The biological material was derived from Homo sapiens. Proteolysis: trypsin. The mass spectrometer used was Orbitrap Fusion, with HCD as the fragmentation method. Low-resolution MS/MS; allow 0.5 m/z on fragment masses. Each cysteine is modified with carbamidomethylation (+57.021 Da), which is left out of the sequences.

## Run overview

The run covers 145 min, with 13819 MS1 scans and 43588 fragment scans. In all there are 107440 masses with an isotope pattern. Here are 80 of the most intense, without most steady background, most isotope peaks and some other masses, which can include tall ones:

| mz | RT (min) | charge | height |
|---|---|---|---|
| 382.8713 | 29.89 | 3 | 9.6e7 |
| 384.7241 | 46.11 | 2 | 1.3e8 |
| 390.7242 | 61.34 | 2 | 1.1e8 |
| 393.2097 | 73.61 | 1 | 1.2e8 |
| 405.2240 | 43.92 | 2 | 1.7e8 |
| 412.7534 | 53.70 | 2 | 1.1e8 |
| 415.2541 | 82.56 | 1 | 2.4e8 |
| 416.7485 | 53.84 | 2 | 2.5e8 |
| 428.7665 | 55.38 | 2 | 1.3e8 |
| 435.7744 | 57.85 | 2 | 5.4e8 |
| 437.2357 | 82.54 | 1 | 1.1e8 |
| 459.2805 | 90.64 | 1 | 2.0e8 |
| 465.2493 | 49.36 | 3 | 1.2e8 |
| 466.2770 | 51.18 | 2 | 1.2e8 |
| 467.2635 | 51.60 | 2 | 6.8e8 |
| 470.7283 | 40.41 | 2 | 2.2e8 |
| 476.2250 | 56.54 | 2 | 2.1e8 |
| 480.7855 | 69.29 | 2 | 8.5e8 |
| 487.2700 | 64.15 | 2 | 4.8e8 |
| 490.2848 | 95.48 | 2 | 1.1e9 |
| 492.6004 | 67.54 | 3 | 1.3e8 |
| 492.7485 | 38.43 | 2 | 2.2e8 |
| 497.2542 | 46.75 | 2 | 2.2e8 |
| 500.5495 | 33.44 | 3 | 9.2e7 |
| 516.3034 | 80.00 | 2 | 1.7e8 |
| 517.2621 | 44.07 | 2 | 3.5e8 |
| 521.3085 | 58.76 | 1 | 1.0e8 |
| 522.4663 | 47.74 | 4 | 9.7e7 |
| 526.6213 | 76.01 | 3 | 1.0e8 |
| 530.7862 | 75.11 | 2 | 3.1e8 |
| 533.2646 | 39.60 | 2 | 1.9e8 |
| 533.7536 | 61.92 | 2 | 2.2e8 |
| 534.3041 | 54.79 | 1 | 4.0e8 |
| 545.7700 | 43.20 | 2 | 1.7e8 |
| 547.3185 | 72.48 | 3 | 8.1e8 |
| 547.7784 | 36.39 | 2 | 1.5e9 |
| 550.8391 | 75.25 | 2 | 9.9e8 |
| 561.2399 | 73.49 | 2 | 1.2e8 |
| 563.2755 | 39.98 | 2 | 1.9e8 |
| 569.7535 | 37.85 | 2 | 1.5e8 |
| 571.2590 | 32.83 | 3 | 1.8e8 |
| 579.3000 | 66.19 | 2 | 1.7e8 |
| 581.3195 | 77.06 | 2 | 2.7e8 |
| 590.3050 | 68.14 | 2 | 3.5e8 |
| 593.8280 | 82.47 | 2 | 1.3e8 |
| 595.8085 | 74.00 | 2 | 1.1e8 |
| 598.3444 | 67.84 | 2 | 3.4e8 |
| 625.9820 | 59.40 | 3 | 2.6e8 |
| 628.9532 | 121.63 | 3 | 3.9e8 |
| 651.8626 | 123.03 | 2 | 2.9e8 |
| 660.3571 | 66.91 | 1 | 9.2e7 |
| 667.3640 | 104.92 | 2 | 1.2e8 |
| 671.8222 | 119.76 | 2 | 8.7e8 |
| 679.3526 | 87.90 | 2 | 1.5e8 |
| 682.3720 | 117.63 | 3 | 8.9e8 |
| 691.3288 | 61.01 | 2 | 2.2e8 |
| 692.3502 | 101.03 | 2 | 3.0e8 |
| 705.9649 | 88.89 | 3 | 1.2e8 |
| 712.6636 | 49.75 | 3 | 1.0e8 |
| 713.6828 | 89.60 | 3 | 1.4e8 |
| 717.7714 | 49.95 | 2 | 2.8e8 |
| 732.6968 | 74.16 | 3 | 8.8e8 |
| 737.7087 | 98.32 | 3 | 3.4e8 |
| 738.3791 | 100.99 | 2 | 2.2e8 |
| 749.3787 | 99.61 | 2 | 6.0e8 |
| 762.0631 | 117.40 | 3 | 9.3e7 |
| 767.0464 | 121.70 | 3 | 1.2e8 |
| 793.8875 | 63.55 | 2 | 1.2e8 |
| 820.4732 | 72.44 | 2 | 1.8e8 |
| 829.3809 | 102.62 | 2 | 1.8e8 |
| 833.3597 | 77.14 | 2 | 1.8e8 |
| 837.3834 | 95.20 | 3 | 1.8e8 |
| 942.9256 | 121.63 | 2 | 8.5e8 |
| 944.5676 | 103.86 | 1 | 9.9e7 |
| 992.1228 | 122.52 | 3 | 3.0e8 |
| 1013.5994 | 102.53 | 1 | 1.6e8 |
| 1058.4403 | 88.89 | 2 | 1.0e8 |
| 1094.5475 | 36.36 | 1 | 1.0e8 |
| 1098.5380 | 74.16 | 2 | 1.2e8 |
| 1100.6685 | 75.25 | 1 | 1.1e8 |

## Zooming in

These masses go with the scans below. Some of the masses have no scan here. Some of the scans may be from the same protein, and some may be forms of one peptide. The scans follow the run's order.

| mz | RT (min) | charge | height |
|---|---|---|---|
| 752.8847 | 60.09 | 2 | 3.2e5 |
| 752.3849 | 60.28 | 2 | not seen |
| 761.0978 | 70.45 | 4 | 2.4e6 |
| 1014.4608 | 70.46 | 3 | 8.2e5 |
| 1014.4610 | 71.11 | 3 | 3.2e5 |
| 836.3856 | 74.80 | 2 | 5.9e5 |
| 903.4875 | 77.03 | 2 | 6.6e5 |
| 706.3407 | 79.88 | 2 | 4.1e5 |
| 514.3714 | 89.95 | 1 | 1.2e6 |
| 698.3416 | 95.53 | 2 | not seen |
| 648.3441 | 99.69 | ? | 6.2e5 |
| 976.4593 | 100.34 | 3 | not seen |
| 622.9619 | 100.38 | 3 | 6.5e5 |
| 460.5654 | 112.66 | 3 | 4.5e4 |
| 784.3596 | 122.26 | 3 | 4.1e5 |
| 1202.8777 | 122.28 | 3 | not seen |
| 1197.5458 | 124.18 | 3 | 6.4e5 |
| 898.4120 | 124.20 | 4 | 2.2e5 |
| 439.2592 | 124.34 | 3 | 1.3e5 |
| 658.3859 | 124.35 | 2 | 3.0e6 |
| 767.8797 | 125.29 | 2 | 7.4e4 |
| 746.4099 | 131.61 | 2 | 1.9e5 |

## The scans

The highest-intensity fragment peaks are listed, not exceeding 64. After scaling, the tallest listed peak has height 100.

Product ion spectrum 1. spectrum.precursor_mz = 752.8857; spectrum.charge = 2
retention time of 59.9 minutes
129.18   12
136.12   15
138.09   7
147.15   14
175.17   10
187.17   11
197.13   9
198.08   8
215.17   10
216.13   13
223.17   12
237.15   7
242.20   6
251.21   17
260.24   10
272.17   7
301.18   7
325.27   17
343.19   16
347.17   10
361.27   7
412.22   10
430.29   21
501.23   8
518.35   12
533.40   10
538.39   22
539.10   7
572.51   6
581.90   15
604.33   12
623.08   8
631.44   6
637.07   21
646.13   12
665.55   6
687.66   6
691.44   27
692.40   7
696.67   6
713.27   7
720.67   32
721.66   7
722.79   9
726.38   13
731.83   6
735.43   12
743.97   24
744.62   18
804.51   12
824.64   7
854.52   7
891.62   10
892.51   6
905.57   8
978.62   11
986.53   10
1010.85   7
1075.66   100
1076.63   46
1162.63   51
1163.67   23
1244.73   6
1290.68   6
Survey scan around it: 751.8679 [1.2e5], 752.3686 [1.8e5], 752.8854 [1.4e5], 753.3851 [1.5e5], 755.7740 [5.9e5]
Peaks accounted for: no ion series assigned
Proposed peptides: no confident match

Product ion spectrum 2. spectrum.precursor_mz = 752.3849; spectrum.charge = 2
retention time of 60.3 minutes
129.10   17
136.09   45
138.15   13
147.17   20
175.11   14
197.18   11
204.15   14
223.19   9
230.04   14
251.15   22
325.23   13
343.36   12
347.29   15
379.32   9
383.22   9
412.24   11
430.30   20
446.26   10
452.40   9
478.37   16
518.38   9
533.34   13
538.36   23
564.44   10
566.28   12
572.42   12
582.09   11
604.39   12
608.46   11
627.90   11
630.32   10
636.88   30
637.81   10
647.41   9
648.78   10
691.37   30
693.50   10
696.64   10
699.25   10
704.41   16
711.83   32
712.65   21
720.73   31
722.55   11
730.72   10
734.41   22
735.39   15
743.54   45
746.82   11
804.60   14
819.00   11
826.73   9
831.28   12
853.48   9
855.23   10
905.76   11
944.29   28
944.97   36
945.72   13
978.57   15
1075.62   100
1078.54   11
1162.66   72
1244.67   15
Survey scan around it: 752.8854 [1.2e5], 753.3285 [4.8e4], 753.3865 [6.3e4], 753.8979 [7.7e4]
Peaks accounted for:
147.17  y1 +K
722.55  y6
251.15  b2 +HL
379.32  b3 +Q
853.48  b8
1244.67  b11 +YID
129.10  y1-H2O
704.41  y6-H2O
223.19  a2
743.54  precursor-H2O++
136.09  Y immonium
Proposed peptides:
1. HLQAGM[Oxidation]QAYIDIK	good

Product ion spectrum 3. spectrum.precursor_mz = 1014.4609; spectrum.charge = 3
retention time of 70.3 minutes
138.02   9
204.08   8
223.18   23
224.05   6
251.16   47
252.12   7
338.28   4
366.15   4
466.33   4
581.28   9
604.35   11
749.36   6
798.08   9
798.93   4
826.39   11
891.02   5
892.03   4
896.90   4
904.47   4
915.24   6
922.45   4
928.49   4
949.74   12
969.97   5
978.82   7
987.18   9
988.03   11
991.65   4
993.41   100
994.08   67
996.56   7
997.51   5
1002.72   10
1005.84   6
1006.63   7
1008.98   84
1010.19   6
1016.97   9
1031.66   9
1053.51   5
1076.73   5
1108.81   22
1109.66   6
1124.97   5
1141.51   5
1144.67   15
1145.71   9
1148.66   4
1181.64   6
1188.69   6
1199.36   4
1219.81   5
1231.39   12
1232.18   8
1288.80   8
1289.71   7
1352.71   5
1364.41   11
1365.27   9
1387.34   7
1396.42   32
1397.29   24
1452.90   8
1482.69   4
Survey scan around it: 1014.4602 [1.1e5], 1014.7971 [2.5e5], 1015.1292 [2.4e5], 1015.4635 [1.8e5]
Peaks accounted for:
604.35  y6
1031.66  y10
1144.67  y11 +L
988.03  y17++
1108.81  y20++ +PSG
1231.39  y23++ +TGS
1288.80  y24++ +D
1396.42  y26++ +SQ
1452.90  y27++ +L
251.16  b2 +HL
338.28  b3 +S
466.33  b4 +Q
581.28  b5 +D
826.39  b8 +TGS
949.74  b17++
1219.81  b22++
993.41  b10-NH3
223.18  a2
1145.71  y11 iso1
Proposed peptides:
1. HLSQDTGSPSGM[Oxidation]RPWEDLPSQDTGSPSR	good

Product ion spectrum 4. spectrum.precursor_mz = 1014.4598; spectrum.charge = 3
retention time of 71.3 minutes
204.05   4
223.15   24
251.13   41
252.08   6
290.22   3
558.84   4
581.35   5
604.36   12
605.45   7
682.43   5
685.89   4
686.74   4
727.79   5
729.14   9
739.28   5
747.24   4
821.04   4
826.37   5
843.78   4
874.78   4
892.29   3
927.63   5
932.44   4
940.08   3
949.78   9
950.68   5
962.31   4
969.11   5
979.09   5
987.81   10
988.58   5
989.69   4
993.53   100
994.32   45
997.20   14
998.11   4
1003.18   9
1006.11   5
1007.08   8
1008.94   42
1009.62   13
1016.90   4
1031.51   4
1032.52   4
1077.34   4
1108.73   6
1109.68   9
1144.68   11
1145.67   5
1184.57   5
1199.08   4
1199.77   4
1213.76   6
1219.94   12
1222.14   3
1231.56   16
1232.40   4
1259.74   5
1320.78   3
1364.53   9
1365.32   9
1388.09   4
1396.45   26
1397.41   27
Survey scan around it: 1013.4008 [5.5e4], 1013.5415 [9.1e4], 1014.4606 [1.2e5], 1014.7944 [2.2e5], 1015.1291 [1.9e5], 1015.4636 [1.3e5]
Same precursor as scan 3. Shared peaks include that scan's b17++, b22++, y6, y10, y11, y17++, y20++ and y26++.
Peaks accounted for:
604.36  y6
1031.51  y10
1144.68  y11 +L
1259.74  y12 +D
987.81  y17++
1108.73  y20++ +PSG
1396.45  y26++
251.13  b2 +HL
581.35  b5 +SQD
682.43  b6 +T
739.28  b7 +G
826.37  b8 +S
949.78  b17++
1006.11  b18++ +L
1219.94  b22++
993.53  b10-NH3
997.20  b18-H2O++
223.15  a2
1008.94  precursor-H2O+++
1145.67  y11 iso1
Proposed peptides:
1. HLSQDTGSPSGM[Oxidation]RPWEDLPSQDTGSPSR	firm

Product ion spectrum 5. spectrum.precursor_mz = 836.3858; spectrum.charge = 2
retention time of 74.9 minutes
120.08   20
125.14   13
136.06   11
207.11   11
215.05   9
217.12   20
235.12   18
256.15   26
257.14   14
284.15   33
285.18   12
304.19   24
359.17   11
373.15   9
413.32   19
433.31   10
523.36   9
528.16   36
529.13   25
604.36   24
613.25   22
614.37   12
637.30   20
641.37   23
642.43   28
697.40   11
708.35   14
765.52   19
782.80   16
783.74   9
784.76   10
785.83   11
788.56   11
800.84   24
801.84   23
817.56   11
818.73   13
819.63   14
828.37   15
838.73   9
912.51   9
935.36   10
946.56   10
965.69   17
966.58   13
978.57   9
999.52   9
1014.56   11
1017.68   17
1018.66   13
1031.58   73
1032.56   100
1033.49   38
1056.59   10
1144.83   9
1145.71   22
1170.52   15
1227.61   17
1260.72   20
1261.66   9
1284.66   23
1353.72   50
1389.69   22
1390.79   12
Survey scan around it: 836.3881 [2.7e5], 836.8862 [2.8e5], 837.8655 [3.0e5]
Peaks accounted for:
359.17  y3 +PSR
604.36  y6 +TGS
1031.58  y10
284.15  b2 +PW
413.32  b3 +E
528.16  b4 +D
641.37  b5 +L
256.15  a2
Proposed peptides:
1. PWEDLPSQDTGSPSR	good

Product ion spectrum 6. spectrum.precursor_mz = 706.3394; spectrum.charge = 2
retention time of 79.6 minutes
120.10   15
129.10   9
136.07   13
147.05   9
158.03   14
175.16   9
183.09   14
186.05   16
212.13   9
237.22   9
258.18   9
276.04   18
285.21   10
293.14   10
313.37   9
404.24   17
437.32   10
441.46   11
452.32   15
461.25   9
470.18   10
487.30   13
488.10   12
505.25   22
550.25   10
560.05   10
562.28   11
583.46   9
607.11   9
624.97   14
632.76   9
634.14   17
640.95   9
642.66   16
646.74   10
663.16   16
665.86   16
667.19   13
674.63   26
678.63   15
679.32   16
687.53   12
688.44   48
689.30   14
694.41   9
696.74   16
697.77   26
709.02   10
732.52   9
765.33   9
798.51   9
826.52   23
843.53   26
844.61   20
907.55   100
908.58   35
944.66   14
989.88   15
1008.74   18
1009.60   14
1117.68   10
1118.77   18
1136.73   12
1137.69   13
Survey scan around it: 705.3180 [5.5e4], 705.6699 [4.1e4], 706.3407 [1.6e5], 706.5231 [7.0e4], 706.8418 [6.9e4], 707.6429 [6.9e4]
Peaks accounted for:
175.16  y1 +R
437.32  y3 +M[Oxidation]D
550.25  y4 +I
907.55  y7 +PFL
1008.74  y8 +T
1136.73  y9 +Q
642.66  y10++ +M[Oxidation]
129.10  b2 +AG
276.04  b3 +M[Oxidation]
404.24  b4 +Q
505.25  b5 +T
258.18  b3-H2O
487.30  b5-H2O
120.10  F immonium
908.58  y7 iso1
1009.60  y8 iso1
Proposed peptides:
1. AGM[Oxidation]QTPFLIM[Oxidation]DR	firm

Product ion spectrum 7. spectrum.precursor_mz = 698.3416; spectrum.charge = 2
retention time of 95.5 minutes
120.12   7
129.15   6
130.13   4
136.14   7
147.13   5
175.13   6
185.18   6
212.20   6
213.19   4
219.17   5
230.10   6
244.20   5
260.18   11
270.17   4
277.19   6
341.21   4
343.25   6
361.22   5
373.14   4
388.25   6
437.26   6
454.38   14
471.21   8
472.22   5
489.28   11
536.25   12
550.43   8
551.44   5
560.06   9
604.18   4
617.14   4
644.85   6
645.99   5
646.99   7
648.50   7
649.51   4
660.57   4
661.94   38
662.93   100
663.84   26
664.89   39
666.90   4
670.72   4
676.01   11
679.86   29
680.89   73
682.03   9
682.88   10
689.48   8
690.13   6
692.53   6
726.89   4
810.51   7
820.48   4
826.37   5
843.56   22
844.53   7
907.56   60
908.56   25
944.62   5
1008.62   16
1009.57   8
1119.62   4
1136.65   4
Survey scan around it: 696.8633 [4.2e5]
Compared with scan 6, the neutral mass is about 16.00 Da lighter. Shared peaks include that scan's b2, y1, y3, y4, y7, y8 and y9. Moved by the same mass: scan 6's b3 to 260.18, b4 to 388.25, b5 to 489.28.
Peaks accounted for:
175.13  y1 +R
437.26  y3 +M[Oxidation]D
550.43  y4 +I
810.51  y6 +FL
907.56  y7 +P
454.38  y7++
1008.62  y8 +T
1136.65  y9 +Q
662.93  y11++ +GM
129.15  b2 +AG
260.18  b3 +M
388.25  b4 +Q
489.28  b5 +T
1119.62  y9-NH3
560.06  y9-H2O++
471.21  b5-H2O
689.48  precursor-H2O++
120.12  F immonium
908.56  y7 iso1
1009.57  y8 iso1
Proposed peptides:
1. AGMQTPFLIM[Oxidation]DR	firm

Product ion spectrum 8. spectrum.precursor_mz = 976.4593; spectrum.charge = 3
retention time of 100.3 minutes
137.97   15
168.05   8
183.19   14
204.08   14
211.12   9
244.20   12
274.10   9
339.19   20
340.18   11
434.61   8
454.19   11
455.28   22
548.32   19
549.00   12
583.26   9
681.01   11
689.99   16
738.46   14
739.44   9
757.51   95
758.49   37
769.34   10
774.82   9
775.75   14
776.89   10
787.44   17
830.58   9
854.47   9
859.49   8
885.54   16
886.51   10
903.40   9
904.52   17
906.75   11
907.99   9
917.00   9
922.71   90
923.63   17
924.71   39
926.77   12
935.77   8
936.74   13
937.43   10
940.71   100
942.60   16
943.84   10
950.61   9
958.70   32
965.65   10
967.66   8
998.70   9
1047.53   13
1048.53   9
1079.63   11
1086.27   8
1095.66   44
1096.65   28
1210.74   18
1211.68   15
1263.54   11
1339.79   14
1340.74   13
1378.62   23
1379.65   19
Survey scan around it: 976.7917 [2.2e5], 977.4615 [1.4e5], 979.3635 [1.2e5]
Peaks accounted for:
757.51  y7
885.54  y8 +Q
998.70  y9 +L
1095.66  y10 +P
1210.74  y11 +D
1339.79  y12 +E
775.75  y14++ +PI
940.71  y17++ +SED
787.44  b8
1047.53  b10 +PY
1263.54  b12 +SE
1378.62  b13 +D
689.99  b13++
738.46  b14++ +P
859.49  b16++ +IE
917.00  b17++ +D
965.65  b18++ +P
1086.27  b20++ +LQ
769.34  b8-H2O
681.01  b13-H2O++
758.49  y7 iso1
886.51  y8 iso1
1048.53  b10 iso1
1096.65  y10 iso1
1211.68  y11 iso1
1340.74  y12 iso1
1379.65  b13 iso1
Proposed peptides:
1. SSTAEHSSPYSEDPIEDPLQPDVTGIR	good

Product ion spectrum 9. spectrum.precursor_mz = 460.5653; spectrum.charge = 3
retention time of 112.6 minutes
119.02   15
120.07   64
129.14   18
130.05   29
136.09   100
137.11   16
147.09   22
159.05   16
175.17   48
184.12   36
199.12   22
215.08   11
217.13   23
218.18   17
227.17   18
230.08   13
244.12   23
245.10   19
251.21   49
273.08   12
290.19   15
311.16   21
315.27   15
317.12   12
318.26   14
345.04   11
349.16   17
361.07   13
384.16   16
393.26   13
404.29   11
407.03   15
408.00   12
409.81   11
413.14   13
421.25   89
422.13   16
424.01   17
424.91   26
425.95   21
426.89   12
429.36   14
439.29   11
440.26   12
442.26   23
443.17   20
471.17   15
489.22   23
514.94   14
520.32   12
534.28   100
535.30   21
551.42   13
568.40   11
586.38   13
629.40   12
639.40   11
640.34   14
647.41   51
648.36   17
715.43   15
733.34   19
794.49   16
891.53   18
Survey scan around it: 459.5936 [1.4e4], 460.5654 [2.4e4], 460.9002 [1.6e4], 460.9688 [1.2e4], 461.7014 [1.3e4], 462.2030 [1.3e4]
Compared with scan 7, this peptide measures about 15.99 Da lighter. Recurring here: that scan's b2, b5 and y1. Moved by the same mass: that scan's y3 to 421.25, y4 to 534.28, y6 to 794.49, y7 to 891.53.
Peaks accounted for:
175.17  y1 +R
290.19  y2 +D
421.25  y3 +M
534.28  y4 +I
647.41  y5 +L
794.49  y6 +F
891.53  y7 +P
129.14  b2 +AG
489.22  b5 +MQT
586.38  b6 +P
733.34  b7 +F
424.01  b8++ +L
629.40  y5-H2O
120.07  F immonium
422.13  y3 iso1
535.30  y4 iso1
648.36  y5 iso1
Proposed peptides:
1. AGMQTPFLIMDR	firm

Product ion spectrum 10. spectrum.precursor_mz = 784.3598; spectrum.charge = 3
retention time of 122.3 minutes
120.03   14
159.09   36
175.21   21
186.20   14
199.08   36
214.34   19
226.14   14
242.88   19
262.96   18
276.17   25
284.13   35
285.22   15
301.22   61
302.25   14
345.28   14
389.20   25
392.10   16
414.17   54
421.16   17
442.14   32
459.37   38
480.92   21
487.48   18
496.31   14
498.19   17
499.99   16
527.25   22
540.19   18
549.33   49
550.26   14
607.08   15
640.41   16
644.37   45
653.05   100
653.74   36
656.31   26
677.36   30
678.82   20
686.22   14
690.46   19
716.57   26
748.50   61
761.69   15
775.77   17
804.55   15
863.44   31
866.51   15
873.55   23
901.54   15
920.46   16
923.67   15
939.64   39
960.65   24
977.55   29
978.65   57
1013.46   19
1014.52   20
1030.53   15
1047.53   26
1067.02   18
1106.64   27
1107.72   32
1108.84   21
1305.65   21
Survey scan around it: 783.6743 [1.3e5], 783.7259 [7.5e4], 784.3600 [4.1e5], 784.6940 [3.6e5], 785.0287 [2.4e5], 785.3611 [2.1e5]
Peaks accounted for:
175.21  y1 +R
276.17  y2 +T
389.20  y3 +L
549.33  y4 +C
677.36  y5 +Q
748.50  y6 +A
863.44  y7 +D
977.55  y8 +N
1106.64  y9 +E
653.05  y11++ +PT
301.22  b2 +WN
414.17  b3 +I
527.25  b4 +L
656.31  b5 +E
1047.53  b8 +FDE
284.13  b2-NH3
901.54  b7-NH3
1030.53  b8-NH3
678.82  b11-H2O++
120.03  F immonium
159.09  W immonium
550.26  y4 iso1
Proposed peptides:
1. WNILEFDEPTENDAQCLTR	firm

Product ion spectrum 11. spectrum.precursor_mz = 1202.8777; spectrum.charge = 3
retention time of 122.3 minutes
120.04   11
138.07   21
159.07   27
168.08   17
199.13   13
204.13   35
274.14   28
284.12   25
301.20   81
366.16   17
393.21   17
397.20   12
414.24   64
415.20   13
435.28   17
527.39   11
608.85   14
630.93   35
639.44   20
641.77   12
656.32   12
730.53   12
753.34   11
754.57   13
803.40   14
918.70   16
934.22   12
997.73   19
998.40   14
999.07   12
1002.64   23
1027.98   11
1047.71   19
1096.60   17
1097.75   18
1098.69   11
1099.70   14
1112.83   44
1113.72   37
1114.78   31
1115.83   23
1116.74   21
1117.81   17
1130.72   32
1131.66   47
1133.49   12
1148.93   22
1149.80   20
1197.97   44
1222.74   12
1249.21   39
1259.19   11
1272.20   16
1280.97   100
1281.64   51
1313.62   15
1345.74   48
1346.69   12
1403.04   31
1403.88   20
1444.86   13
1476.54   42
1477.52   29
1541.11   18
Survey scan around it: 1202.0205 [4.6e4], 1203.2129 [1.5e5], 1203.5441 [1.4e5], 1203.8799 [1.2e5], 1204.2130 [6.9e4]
Relative to scan 10, the neutral mass is about 1255.55 Da heavier. Shared peaks include that scan's b2, b3, b4 and b5. Shifted by that mass, divided by the ion's charge: scan 10's y11++ to 1280.97 (y21++ here).
Peaks accounted for:
435.28  y3 +IM[Oxidation]R
1002.64  y16++
1280.97  y21++
1403.04  y23++ +DE
1476.54  y24++ +F
1541.11  y25++ +E
301.20  b2 +WN
414.24  b3 +I
527.39  b4 +L
656.32  b5 +E
803.40  b6 +F
284.12  b2-NH3
397.20  b3-NH3
120.04  F immonium
159.07  W immonium
415.20  b3 iso1
Proposed peptides:
1. WNILEFDEPTENDAQCLTRPYYSDVDIM[Oxidation]R	good

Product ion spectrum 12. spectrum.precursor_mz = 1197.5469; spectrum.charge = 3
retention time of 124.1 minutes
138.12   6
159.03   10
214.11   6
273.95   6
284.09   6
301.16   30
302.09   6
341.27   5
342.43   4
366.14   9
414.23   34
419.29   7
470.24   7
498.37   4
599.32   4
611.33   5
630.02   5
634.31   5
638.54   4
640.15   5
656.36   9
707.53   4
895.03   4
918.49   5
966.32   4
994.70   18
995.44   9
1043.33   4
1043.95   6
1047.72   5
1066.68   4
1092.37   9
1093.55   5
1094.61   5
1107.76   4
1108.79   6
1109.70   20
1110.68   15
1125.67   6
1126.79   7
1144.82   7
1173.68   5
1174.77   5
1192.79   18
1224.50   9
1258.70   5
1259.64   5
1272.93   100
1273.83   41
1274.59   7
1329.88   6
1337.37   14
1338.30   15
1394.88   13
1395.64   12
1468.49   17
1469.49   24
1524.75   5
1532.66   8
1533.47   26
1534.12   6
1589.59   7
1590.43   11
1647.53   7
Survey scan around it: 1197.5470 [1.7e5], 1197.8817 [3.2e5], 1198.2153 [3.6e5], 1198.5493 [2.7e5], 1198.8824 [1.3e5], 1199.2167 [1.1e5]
Against scan 11, the neutral mass is about 15.99 Da lighter. Recurring here: scan 11's b2, b3 and b5. Moved by the same mass, divided by the ion's charge: scan 11's y3 to 419.29, y16++ to 994.70, y21++ to 1272.93, y23++ to 1394.88, y24++ to 1468.49.
Peaks accounted for:
419.29  y3 +IMR
1258.70  y10
630.02  y10++
895.03  y14++
994.70  y16++ +AQ
1173.68  y19++ +END
1224.50  y20++ +T
1272.93  y21++ +P
1337.37  y22++ +E
1394.88  y23++ +D
1468.49  y24++ +F
1532.66  y25++ +E
301.16  b2 +WN
414.23  b3 +I
656.36  b5 +LE
918.49  b7 +FD
284.09  b2-NH3
159.03  W immonium
1259.64  y10 iso1
Proposed peptides:
1. WNILEFDEPTENDAQCLTRPYYSDVDIMR	firm

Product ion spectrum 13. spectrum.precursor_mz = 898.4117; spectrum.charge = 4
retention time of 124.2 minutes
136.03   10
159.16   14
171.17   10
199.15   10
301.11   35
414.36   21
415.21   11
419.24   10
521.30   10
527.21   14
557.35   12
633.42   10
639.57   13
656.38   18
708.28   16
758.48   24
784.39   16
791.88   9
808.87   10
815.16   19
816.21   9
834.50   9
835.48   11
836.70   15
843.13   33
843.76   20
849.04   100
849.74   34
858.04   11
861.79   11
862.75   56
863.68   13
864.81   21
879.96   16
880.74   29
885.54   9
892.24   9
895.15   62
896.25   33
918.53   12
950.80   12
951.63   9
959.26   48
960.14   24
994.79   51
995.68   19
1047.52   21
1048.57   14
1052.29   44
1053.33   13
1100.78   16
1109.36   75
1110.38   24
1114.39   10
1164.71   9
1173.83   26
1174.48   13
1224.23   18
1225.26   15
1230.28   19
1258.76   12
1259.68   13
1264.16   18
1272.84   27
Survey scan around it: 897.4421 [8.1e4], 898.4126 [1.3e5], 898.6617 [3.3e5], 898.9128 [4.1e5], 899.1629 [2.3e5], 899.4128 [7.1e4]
The same neutral mass as scan 12, at another charge and at about the same time. Shared peaks include that scan's b7, y3, y10, y14++, y16++, y19++, y20++ and y21++.
Peaks accounted for:
419.24  y3 +IMR
633.42  y5 +VD
835.48  y7 +SD
1258.76  y10 +PYY
758.48  y12++ +TR
815.16  y13++ +L
895.15  y14++ +C
959.26  y15++ +Q
994.79  y16++ +A
1052.29  y17++ +D
1109.36  y18++ +N
1173.83  y19++ +E
1224.23  y20++ +T
1272.84  y21++ +P
849.04  y21+++
301.11  b2 +WN
414.36  b3 +I
527.21  b4 +L
656.38  b5 +E
918.53  b7 +FD
1047.52  b8 +E
136.03  Y immonium
159.16  W immonium
1048.57  b8 iso1
Proposed peptides:
1. WNILEFDEPTENDAQCLTRPYYSDVDIMR	firm

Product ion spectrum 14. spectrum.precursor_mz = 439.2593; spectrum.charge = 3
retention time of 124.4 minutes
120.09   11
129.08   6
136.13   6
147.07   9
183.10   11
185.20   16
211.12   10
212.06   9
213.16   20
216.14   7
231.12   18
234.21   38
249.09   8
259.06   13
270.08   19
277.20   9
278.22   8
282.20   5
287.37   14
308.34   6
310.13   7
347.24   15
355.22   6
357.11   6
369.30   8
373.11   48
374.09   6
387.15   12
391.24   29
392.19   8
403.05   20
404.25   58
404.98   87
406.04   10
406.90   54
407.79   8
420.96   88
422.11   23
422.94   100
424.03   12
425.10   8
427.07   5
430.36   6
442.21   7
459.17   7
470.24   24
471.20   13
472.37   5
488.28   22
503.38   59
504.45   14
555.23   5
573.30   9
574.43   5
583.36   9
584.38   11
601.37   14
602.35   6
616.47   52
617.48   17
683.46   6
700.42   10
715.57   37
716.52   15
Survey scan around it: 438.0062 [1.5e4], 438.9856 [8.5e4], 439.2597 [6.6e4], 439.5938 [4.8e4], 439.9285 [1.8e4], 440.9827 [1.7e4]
Peaks accounted for:
147.07  y1 +K
234.21  y2 +S
347.24  y3 +L
404.25  y4 +G
503.38  y5 +V
616.47  y6 +I
715.57  y7 +V
277.20  b2 +EF
391.24  b3 +N
488.28  b4 +P
601.37  b5 +L
700.42  b6 +V
129.08  y1-H2O
216.14  y2-H2O
470.24  b4-H2O
583.36  b5-H2O
249.09  a2
120.09  F immonium
392.19  b3 iso1
504.45  y5 iso1
602.35  b5 iso1
617.48  y6 iso1
716.52  y7 iso1
Proposed peptides:
1. EFNPLVIVGLSK	firm

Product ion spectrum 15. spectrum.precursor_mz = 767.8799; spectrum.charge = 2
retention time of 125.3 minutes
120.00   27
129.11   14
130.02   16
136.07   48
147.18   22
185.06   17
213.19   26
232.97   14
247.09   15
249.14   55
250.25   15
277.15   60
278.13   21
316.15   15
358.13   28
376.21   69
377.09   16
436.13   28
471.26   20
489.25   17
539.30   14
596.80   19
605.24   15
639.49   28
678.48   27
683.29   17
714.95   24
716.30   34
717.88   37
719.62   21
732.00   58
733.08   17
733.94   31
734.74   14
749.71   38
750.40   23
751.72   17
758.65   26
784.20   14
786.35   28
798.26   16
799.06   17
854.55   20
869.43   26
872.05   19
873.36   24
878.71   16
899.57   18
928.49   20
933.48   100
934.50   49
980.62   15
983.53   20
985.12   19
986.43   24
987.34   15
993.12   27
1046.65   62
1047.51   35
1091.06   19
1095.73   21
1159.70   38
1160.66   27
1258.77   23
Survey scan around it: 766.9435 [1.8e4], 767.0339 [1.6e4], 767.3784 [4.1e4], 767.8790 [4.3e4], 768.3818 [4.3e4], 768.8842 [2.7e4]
Peaks accounted for:
147.18  y1 +K
639.49  y5
786.35  y6 +M[Oxidation]
933.48  y7 +F
1046.65  y8 +L
1159.70  y9 +L
1258.77  y10 +V
277.15  b2 +EF
376.21  b3 +V
489.25  b4 +L
749.71  b6 +LF
129.11  y1-H2O
358.13  b3-H2O
471.26  b4-H2O
249.14  a2
120.00  F immonium
377.09  b3 iso1
934.50  y7 iso1
1047.51  y8 iso1
1160.66  y9 iso1
Proposed peptides:
1. EFVLLFM[Oxidation]TFDEK	firm

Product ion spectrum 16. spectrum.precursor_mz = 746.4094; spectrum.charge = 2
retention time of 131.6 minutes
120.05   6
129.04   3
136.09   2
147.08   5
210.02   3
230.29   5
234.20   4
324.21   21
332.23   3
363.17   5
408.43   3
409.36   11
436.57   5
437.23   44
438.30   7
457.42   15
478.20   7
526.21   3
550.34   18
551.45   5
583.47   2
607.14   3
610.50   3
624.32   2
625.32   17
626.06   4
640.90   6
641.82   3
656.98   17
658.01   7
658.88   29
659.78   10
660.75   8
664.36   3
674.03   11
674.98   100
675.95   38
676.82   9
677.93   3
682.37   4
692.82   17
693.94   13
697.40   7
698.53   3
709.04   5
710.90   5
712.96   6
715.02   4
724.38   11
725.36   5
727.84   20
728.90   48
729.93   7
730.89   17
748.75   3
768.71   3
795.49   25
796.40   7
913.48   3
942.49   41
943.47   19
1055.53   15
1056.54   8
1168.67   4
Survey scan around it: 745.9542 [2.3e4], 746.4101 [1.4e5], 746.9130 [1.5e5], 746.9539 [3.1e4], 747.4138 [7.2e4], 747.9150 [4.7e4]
Peaks accounted for:
147.08  y1 +K
234.20  y2 +S
363.17  y3 +E
478.20  y4 +D
625.32  y5 +F
724.38  y6 +V
795.49  y7 +A
942.49  y8 +F
1055.53  y9 +L
1168.67  y10 +L
324.21  b3 +[Gln->pyro-Glu]-QIV
437.23  b4 +L
550.34  b5 +L
697.40  b6 +F
129.04  y1-H2O
409.36  a4
120.05  F immonium
438.30  b4 iso1
551.45  b5 iso1
698.53  b6 iso1
725.36  y6 iso1
796.40  y7 iso1
943.47  y8 iso1
1056.54  y9 iso1
Proposed peptides:
1. [Gln->pyro-Glu]-QIVLLFAVFDESK	firm

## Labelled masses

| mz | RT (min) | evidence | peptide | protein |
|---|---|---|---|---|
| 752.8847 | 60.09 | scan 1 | not assigned | - |
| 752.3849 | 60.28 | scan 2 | HLQAGM[Oxidation]QAYIDIK | F5 |
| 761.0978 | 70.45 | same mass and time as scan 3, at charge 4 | HLSQDTGSPSGM[Oxidation]RPWEDLPSQDTGSPSR | F5 |
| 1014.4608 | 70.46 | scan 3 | HLSQDTGSPSGM[Oxidation]RPWEDLPSQDTGSPSR | F5 |
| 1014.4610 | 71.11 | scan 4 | HLSQDTGSPSGM[Oxidation]RPWEDLPSQDTGSPSR | F5 |
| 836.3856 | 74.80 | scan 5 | PWEDLPSQDTGSPSR | F5 |
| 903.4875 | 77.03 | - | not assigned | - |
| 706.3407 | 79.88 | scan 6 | AGM[Oxidation]QTPFLIM[Oxidation]DR | F5 |
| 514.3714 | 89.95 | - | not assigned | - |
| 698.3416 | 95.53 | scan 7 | AGMQTPFLIM[Oxidation]DR | F5 |
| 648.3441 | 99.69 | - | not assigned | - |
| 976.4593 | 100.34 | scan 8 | SSTAEHSSPYSEDPIEDPLQPDVTGIR | F5 |
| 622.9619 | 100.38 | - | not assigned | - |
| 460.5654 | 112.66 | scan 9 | AGMQTPFLIMDR | F5 |
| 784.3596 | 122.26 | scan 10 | WNILEFDEPTENDAQCLTR | F5 |
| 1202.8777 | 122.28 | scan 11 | WNILEFDEPTENDAQCLTRPYYSDVDIM[Oxidation]R | F5 |
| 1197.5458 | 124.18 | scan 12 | WNILEFDEPTENDAQCLTRPYYSDVDIMR | F5 |
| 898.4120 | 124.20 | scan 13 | WNILEFDEPTENDAQCLTRPYYSDVDIMR | F5 |
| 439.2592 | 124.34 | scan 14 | EFNPLVIVGLSK | F5 |
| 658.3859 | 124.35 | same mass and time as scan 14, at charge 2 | EFNPLVIVGLSK | F5 |
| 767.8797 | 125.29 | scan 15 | EFVLLFM[Oxidation]TFDEK | F5 |
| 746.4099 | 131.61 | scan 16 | [Gln->pyro-Glu]-QIVLLFAVFDESK | F5 |

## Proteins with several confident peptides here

- Scans 2, 3, 4, 5, 6, 7, 8, 9, 10, 11, 12, 13, 14, 15 and 16: 10 peptides of Coagulation factor V (F5, P12259). These scans cover residues 210-222, 315-327, 485-513, 822-848, 893-920, 1506-1517, 1768-1779 and 1894-1905 of its 2224 residues.